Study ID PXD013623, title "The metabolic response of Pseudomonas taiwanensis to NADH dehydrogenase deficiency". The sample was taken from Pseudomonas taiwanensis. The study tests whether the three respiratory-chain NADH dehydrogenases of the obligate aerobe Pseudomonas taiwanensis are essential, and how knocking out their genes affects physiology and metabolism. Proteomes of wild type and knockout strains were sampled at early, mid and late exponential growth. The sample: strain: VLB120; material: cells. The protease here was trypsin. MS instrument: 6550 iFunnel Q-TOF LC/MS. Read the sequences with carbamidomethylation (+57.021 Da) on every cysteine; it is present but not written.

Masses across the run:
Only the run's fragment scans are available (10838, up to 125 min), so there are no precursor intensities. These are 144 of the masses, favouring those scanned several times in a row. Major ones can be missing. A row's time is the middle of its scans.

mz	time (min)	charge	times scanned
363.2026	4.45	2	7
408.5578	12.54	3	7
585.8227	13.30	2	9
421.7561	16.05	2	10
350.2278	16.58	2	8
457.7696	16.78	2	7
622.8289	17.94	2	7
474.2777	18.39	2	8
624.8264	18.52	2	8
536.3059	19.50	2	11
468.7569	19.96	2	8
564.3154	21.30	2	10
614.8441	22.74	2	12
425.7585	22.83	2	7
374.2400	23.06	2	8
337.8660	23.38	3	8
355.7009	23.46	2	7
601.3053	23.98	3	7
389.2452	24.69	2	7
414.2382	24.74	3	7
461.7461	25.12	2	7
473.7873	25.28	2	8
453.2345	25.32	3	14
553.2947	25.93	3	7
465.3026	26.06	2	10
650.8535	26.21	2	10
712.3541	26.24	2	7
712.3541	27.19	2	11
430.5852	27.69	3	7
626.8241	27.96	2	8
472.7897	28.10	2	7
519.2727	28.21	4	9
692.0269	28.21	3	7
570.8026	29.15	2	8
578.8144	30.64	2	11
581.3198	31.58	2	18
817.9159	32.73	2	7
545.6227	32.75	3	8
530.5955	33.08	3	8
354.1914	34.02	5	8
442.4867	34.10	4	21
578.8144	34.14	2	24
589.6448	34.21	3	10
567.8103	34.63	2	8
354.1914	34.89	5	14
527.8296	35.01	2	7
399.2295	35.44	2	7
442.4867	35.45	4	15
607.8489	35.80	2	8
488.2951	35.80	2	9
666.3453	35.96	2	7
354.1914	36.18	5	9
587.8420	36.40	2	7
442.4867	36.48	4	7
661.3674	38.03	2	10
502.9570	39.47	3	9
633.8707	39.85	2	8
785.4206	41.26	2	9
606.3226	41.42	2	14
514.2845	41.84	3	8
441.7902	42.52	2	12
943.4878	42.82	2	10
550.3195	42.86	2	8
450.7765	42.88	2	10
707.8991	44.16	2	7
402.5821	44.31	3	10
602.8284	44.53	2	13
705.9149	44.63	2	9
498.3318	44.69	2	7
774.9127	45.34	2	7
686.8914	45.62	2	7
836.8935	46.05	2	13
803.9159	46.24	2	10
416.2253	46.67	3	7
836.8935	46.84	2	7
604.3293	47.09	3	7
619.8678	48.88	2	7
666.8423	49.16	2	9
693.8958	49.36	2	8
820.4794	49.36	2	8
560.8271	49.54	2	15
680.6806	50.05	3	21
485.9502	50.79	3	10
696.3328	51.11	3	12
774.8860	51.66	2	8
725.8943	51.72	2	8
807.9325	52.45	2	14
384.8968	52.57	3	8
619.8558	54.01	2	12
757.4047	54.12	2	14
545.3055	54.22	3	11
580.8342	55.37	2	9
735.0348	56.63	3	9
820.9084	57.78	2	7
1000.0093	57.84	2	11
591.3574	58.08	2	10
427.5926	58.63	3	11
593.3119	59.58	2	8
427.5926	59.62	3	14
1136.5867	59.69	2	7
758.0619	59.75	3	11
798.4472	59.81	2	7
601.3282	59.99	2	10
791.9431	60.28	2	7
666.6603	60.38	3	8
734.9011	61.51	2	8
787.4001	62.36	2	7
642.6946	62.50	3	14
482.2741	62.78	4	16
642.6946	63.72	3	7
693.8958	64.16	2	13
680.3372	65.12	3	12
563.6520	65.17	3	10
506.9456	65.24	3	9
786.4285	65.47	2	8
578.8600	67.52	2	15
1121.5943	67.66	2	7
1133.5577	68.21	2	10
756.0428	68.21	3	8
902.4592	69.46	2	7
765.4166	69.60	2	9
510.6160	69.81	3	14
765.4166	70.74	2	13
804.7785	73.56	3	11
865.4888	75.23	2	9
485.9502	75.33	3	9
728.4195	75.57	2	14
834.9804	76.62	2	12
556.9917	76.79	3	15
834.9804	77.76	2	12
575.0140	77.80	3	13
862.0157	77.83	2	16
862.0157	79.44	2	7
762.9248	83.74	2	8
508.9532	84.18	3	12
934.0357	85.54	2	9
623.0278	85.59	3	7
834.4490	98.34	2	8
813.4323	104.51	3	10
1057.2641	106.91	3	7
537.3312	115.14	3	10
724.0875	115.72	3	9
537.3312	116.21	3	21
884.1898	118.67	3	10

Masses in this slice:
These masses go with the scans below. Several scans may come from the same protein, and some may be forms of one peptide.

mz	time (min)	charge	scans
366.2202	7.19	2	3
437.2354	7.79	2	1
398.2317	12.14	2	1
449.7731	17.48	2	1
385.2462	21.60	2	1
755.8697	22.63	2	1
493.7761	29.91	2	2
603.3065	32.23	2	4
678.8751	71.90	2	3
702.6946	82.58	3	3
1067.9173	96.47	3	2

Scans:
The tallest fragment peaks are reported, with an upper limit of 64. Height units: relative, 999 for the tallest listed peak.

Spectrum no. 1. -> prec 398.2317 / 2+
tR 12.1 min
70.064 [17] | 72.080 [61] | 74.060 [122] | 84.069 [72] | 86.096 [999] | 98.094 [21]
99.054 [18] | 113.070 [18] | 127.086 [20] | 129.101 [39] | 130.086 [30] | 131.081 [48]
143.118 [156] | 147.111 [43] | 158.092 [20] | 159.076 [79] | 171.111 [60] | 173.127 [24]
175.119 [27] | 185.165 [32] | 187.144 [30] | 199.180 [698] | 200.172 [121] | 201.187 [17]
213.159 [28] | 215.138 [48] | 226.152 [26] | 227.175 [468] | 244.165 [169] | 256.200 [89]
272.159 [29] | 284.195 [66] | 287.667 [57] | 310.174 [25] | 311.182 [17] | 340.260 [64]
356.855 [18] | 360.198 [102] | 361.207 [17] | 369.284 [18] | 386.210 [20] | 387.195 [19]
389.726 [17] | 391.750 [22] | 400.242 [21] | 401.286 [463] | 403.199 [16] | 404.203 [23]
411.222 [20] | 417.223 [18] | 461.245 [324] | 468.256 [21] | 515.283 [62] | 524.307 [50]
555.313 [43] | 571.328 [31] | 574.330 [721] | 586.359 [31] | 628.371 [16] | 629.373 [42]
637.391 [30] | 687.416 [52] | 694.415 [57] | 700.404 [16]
Leading candidate: TGIITYK (99%)
From: Phosphomethylpyrimidine synthase (thiC, A0ABR6V2M2)
Assigned peaks: 147.111: y1 | 310.174: y2 | 411.222: y3 | 524.307: y4 | 637.391: y5 | 694.415: y6 | 159.076: b2 | 272.159: b3 | 129.101: y1-H2O | 130.086: y1-NH3 | 74.060: a1 | 131.081: a2 | 244.165: a3 | 389.726: p-NH3++ | 284.195: int GII | 86.096: imm. L/I

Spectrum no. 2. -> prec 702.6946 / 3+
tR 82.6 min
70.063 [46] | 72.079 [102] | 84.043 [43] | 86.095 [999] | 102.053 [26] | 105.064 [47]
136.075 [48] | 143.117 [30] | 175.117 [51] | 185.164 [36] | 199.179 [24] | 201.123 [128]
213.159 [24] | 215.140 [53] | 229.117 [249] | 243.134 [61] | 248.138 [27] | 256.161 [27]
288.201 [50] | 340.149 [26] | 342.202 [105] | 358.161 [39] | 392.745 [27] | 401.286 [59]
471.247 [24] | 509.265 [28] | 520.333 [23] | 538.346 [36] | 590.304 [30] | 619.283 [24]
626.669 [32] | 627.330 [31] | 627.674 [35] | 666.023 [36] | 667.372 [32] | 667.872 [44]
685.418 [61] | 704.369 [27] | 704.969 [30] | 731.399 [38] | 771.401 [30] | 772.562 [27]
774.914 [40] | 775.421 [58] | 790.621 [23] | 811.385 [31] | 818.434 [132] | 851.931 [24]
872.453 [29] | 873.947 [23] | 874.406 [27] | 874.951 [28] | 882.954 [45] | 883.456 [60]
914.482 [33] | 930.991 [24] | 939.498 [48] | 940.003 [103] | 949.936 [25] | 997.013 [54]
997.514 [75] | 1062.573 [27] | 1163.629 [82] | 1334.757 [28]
Leading candidate: IDLESSQGITDYVFHLLR (99%)
From: AMP nucleosidase (HU747_06670, A0ABR6V443)
Assigned peaks: 175.117: y1 | 288.201: y2 | 401.286: y3 | 538.346: y4 | 685.418: y5 | 392.745: y6++ | 1062.573: y8 | 1163.629: y9 | 667.372: y11++ | 731.399: y12++ | 774.914: y13++ | 818.434: y14++ | 882.954: y15++ | 939.498: y16++ | 626.669: y16+++ | 997.013: y17++ | 229.117: b2 | 342.202: b3 | 471.247: b4 | 520.333: y4-H2O | 873.947: y15-H2O++ | 930.991: y16-NH3++ | 201.123: a2 | 215.140: int IT | 243.134: int LE | 340.149: int DLE-H2O | 358.161: int DLE | 72.079: imm. V | 86.095: imm. L/I | 136.075: imm. Y | 667.872: y11++ isotope | 775.421: y13++ isotope | 883.456: y15++ isotope | 940.003: y16++ isotope | 997.514: y17++ isotope

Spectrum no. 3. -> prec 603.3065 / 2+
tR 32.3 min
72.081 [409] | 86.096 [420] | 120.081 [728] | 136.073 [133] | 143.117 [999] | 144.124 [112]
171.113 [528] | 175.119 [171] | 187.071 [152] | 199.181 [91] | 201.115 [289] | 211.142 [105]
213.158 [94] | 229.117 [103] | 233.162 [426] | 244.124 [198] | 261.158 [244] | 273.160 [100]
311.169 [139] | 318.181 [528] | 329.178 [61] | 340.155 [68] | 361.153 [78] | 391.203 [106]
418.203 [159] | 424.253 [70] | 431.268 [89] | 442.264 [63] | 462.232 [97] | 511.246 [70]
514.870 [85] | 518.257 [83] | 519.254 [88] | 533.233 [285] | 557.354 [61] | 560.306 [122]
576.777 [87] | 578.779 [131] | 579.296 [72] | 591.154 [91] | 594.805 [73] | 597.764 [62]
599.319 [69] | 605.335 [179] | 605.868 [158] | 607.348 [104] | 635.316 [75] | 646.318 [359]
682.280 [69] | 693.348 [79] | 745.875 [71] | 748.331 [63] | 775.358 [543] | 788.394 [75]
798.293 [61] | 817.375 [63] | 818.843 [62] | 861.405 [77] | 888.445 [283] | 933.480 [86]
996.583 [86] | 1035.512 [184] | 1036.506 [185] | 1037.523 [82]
Leading candidate: AVFLEIDQDR (99%)
From: Efflux RND transporter permease subunit (ICN73_12095, A0A7L9GMP1)
Assigned peaks: 175.119: y1 | 418.203: y3 | 533.233: y4 | 646.318: y5 | 775.358: y6 | 888.445: y7 | 1035.512: y8 | 518.257: y8++ | 171.113: b2 | 318.181: b3 | 431.268: b4 | 560.306: b5 | 143.117: a2 | 594.805: p-NH3++ | 229.117: int ID | 261.158: int FL | 72.081: imm. V | 86.096: imm. L/I | 120.081: imm. F | 1036.506: y8 isotope

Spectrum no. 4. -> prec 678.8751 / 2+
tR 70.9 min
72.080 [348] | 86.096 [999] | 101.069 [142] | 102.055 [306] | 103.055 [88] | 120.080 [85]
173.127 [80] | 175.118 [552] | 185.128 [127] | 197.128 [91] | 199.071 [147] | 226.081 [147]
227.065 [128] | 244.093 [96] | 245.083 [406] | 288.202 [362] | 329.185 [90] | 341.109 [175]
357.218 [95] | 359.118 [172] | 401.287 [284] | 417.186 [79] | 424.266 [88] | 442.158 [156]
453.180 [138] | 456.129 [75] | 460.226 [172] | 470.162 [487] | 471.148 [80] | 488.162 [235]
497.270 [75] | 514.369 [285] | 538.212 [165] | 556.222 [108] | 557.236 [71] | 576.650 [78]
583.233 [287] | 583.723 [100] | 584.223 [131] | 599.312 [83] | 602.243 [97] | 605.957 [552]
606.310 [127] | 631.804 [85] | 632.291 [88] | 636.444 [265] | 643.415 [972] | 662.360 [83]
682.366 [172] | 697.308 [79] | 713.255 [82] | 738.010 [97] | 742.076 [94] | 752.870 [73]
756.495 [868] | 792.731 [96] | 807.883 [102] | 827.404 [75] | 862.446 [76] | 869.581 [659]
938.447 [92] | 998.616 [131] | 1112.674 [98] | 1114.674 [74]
Leading candidate: EDNELIEILLR (90%)
From: Efflux RND transporter permease subunit (ICN73_12095, A0A7L9GMP1)
Assigned peaks: 175.118: y1 | 288.202: y2 | 401.287: y3 | 514.369: y4 | 643.415: y5 | 756.495: y6 | 869.581: y7 | 998.616: y8 | 1112.674: y9 | 359.118: b3 | 488.162: b4 | 227.065: b2-H2O | 341.109: b3-H2O | 583.233: b5-H2O | 584.223: b5-NH3 | 697.308: b6-NH3 | 938.447: b8-H2O | 102.055: a1 | 226.081: int NE-H2O | 244.093: int NE | 86.096: imm. L/I

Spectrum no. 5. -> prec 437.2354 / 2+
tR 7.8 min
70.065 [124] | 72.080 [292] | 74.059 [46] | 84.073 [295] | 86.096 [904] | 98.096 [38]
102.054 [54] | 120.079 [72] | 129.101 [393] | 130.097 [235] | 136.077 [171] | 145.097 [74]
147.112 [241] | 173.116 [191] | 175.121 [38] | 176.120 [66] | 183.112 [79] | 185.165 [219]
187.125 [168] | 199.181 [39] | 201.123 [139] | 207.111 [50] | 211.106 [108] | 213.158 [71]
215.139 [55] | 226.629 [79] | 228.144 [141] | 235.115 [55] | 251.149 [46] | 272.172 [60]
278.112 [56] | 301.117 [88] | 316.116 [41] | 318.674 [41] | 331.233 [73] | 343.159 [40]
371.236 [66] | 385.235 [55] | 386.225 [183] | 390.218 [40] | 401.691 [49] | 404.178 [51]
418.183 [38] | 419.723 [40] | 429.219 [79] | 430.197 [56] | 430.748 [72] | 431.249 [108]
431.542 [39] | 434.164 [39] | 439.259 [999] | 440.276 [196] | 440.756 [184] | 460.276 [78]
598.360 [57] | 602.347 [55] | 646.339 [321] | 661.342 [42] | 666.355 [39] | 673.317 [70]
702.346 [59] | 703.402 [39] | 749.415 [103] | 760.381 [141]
Leading candidate: LNDAELAK (98%)
From: Phosphomethylpyrimidine synthase (thiC, A0ABR6V2M2)
Assigned peaks: 147.112: y1 | 331.233: y3 | 460.276: y4 | 646.339: y6 | 760.381: y7 | 343.159: b3 | 129.101: y1-H2O | 201.123: y2-NH3 | 211.106: b2-NH3 | 86.096: imm. L/I | 102.054: imm. E

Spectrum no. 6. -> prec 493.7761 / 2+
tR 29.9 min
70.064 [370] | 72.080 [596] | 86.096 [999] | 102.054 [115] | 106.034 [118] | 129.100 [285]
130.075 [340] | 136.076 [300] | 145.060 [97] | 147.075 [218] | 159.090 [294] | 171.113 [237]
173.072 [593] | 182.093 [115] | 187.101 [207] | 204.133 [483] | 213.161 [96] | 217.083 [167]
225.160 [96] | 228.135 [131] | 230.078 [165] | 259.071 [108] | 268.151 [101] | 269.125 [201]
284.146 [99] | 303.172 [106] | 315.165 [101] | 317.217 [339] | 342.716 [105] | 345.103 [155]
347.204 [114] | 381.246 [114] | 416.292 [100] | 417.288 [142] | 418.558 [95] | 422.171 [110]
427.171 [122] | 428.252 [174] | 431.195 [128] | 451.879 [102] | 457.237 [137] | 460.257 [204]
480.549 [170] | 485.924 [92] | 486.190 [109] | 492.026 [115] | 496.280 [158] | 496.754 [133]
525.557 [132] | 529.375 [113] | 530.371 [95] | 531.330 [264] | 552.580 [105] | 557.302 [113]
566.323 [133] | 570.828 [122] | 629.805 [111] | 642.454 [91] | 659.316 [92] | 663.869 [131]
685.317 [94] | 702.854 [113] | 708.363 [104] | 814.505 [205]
Leading candidate: DGGDILVLGK (99%)
From: Efflux RND transporter permease subunit (ICN73_12095, A0A7L9GMP1)
Assigned peaks: 204.133: y2 | 317.217: y3 | 416.292: y4 | 529.375: y5 | 642.454: y6 | 814.505: y8 | 230.078: b3 | 345.103: b4 | 145.060: a2 | 72.080: imm. V | 86.096: imm. L/I

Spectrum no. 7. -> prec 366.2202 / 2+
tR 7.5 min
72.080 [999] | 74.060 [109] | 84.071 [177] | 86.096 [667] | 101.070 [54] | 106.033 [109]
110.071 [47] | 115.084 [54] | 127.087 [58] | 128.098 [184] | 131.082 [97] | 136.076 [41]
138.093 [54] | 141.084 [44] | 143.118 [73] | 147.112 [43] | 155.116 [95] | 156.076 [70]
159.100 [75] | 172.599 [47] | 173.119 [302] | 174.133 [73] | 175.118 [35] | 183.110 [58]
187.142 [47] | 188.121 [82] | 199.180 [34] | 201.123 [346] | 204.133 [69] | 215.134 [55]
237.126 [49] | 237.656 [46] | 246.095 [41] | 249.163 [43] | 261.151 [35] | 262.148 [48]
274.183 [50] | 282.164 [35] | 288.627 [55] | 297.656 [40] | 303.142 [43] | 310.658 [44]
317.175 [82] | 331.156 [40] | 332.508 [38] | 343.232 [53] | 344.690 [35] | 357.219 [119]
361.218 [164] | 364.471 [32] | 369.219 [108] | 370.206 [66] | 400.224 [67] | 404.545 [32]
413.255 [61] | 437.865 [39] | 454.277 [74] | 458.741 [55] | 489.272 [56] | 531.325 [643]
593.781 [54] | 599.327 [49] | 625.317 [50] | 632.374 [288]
Leading candidate: VTGIVSR (90%)
From: Phosphomethylpyrimidine synthase (thiC, A0ABR6V2M2)
Assigned peaks: 175.118: y1 | 262.148: y2 | 361.218: y3 | 237.656: y4++ | 531.325: y5 | 632.374: y6 | 201.123: b2 | 183.110: b2-H2O | 357.219: p-H2O++ | 72.080: imm. V | 74.060: imm. T | 86.096: imm. L/I

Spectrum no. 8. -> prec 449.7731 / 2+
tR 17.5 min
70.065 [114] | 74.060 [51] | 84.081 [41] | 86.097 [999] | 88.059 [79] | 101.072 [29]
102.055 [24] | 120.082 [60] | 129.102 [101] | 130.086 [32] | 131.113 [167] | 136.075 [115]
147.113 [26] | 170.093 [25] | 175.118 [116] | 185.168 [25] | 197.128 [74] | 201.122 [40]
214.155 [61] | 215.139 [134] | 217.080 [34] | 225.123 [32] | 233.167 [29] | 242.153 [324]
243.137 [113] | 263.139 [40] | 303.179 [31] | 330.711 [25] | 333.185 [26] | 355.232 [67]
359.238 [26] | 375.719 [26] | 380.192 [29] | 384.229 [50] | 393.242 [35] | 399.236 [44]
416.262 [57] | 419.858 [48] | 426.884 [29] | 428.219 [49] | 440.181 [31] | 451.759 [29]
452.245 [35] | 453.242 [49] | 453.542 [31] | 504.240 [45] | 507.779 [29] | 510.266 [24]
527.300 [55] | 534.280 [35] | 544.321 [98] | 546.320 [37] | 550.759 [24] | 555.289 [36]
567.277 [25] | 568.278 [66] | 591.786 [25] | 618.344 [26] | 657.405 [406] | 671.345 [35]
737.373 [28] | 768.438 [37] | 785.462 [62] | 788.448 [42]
Leading candidate: IQIQLQR (99%)
From: Efflux RND transporter permease subunit (ICN73_12095, A0A7L9GMP1)
Assigned peaks: 175.118: y1 | 303.179: y2 | 416.262: y3 | 544.321: y4 | 657.405: y5 | 785.462: y6 | 393.242: y6++ | 242.153: b2 | 355.232: b3 | 399.236: y3-NH3 | 527.300: y4-NH3 | 768.438: y6-NH3 | 225.123: b2-NH3 | 214.155: a2 | 86.097: imm. L/I | 101.072: imm. Q

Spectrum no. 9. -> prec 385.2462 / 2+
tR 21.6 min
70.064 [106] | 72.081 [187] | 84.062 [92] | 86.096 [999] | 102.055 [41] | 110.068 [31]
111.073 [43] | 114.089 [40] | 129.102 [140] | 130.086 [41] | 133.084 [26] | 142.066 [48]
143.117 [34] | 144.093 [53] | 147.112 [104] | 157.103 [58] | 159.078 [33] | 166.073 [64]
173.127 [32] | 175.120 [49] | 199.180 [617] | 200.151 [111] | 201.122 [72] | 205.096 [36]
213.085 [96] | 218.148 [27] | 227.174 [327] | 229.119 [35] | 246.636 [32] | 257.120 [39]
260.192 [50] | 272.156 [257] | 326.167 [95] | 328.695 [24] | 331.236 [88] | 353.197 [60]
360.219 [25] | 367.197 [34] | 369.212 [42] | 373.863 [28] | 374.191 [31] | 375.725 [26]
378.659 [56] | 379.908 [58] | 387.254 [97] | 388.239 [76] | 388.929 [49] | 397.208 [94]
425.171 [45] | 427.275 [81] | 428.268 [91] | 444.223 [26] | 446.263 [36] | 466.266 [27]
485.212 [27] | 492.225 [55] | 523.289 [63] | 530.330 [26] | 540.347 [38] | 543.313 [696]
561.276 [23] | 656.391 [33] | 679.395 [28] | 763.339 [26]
Leading candidate: LLPDLAK (90%)
From: Efflux RND transporter permease subunit (ICN73_12095, A0A7L9GMP1)
Assigned peaks: 147.112: y1 | 218.148: y2 | 331.236: y3 | 446.263: y4 | 543.313: y5 | 272.156: y5++ | 656.391: y6 | 328.695: y6++ | 227.174: b2 | 129.102: y1-H2O | 130.086: y1-NH3 | 201.122: y2-NH3 | 199.180: a2 | 213.085: int PD | 229.119: int DL | 326.167: int LPD | 397.208: int PDLA | 70.064: imm. P | 86.096: imm. L/I

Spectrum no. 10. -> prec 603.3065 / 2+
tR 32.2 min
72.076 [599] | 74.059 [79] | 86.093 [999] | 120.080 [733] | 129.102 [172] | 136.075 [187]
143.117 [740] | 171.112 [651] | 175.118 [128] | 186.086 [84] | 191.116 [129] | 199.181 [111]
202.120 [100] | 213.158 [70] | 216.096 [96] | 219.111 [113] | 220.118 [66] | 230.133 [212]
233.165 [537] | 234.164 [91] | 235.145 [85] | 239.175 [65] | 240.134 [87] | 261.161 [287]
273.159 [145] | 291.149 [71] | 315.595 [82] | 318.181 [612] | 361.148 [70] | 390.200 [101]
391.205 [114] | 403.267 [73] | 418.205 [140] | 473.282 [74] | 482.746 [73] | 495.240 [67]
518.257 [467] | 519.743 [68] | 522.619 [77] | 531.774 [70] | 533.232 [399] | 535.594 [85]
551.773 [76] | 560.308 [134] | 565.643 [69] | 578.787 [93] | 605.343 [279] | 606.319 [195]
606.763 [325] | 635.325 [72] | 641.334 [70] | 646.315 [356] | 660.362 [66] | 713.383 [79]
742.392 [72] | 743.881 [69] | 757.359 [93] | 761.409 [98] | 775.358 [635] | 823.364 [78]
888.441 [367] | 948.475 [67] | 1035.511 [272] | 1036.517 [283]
The same precursor as scan 3 and at about the same time. Recurring here: that scan's y1, y3, y4, y5, y6, y7, y8 and y8++.
Leading candidate: AVFLEIDQDR (99%)
From: Efflux RND transporter permease subunit (ICN73_12095, A0A7L9GMP1)
Assigned peaks: 175.118: y1 | 418.205: y3 | 533.232: y4 | 646.315: y5 | 775.358: y6 | 888.441: y7 | 1035.511: y8 | 518.257: y8++ | 171.112: b2 | 318.181: b3 | 560.308: b5 | 143.117: a2 | 233.165: int FL-CO | 261.161: int FL | 390.200: int FLE | 120.080: imm. F | 1036.517: y8 isotope

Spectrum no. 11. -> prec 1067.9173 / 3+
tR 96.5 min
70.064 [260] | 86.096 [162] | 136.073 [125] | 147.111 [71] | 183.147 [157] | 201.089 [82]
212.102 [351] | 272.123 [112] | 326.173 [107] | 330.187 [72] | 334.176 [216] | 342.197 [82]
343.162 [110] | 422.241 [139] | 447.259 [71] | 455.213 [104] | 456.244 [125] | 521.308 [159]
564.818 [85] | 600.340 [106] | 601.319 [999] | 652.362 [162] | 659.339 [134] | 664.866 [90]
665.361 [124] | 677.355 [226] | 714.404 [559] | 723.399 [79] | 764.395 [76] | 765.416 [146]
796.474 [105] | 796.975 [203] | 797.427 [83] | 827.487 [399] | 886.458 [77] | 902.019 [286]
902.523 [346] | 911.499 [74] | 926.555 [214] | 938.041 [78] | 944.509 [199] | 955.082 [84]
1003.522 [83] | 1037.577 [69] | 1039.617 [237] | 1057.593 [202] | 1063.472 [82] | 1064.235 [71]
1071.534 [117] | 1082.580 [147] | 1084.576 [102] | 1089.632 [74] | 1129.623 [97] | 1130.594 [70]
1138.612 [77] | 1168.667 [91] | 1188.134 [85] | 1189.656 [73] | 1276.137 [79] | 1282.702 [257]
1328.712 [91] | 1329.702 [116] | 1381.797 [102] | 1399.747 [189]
Leading candidate: YLGLTEPGIIAAEAPNPIVNELVILPDIEK (99%)
From: AMP nucleosidase (HU747_06670, A0ABR6V443)
Assigned peaks: 147.111: y1 | 601.319: y5 | 714.404: y6 | 827.487: y7 | 926.555: y8 | 1381.797: y12 | 796.474: y14++ | 902.019: y16++ | 1037.577: y19++ | 1129.623: y21++ | 334.176: b3 | 447.259: b4 | 677.355: b6 | 944.509: b9 | 1057.593: b10 | 1328.712: b13 | 1399.747: b14 | 659.339: b6-H2O | 201.089: int AE | 212.102: int PN | 272.123: int AAE | 326.173: int LPD | 343.162: int VNE | 422.241: int PNPI | 455.213: int PDIE | 456.244: int IVNE | 521.308: int PNPIV | 70.064: imm. P | 86.096: imm. L/I | 136.073: imm. Y | 902.523: y16++ isotope

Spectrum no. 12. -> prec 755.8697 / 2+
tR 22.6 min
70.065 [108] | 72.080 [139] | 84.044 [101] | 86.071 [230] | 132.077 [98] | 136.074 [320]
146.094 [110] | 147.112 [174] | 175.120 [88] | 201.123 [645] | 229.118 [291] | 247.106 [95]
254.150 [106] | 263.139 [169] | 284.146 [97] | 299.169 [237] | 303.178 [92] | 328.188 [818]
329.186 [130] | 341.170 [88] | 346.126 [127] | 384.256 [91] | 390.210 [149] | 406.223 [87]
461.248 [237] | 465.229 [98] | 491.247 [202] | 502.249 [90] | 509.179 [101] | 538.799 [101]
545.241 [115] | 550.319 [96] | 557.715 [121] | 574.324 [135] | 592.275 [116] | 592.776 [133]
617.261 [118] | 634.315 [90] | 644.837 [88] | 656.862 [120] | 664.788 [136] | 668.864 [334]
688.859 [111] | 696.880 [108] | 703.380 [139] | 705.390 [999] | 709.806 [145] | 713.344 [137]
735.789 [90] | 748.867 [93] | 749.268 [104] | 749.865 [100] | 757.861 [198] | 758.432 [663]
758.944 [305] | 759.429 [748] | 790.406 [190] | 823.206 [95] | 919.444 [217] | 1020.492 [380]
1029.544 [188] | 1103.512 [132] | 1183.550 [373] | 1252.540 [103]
Leading candidate: DIVYTESELASQR (99%)
From: AMP nucleosidase (HU747_06670, A0ABR6V443)
Assigned peaks: 175.120: y1 | 303.178: y2 | 390.210: y3 | 461.248: y4 | 574.324: y5 | 703.380: y6 | 790.406: y7 | 919.444: y8 | 1020.492: y9 | 1183.550: y10 | 592.275: y10++ | 229.118: b2 | 328.188: b3 | 491.247: b4 | 1103.512: b10-H2O | 201.123: a2 | 346.126: int ESE | 72.080: imm. V | 84.044: imm. E-H2O | 136.074: imm. Y | 592.776: y10++ isotope

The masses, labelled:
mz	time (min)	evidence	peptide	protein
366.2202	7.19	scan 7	VTGIVSR	thiC
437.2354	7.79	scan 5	LNDAELAK	thiC
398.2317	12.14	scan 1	TGIITYK	thiC
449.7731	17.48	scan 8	IQIQLQR	Efflux RND transporter permease subunit (A0A7L9GMP1)
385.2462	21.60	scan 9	LLPDLAK	Efflux RND transporter permease subunit (A0A7L9GMP1)
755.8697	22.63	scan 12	DIVYTESELASQR	AMP nucleosidase (A0ABR6V443)
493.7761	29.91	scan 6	DGGDILVLGK	Efflux RND transporter permease subunit (A0A7L9GMP1)
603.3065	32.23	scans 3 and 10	AVFLEIDQDR	Efflux RND transporter permease subunit (A0A7L9GMP1)
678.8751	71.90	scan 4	EDNELIEILLR	Efflux RND transporter permease subunit (A0A7L9GMP1)
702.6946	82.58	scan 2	IDLESSQGITDYVFHLLR	AMP nucleosidase (A0ABR6V443)
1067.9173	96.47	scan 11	YLGLTEPGIIAAEAPNPIVNELVILPDIEK	AMP nucleosidase (A0ABR6V443)

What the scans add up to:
- Scans 1, 5 and 7: 3 peptides of Phosphomethylpyrimidine synthase (thiC, A0ABR6V2M2). These scans cover residues 114-121, 341-347 and 505-511 of its 628 residues.
- Scans 2, 11 and 12: 3 peptides of AMP nucleosidase (HU747_06670, A0ABR6V443). These scans cover residues 109-139 and 213-242 of its 457 residues.
- Scans 3, 4, 6, 8, 9 and 10: 5 peptides of Efflux RND transporter permease subunit (ICN73_12095, A0A7L9GMP1). These scans cover residues 164-170, 291-300, 490-496, 714-723 and 752-762 of its 1021 residues.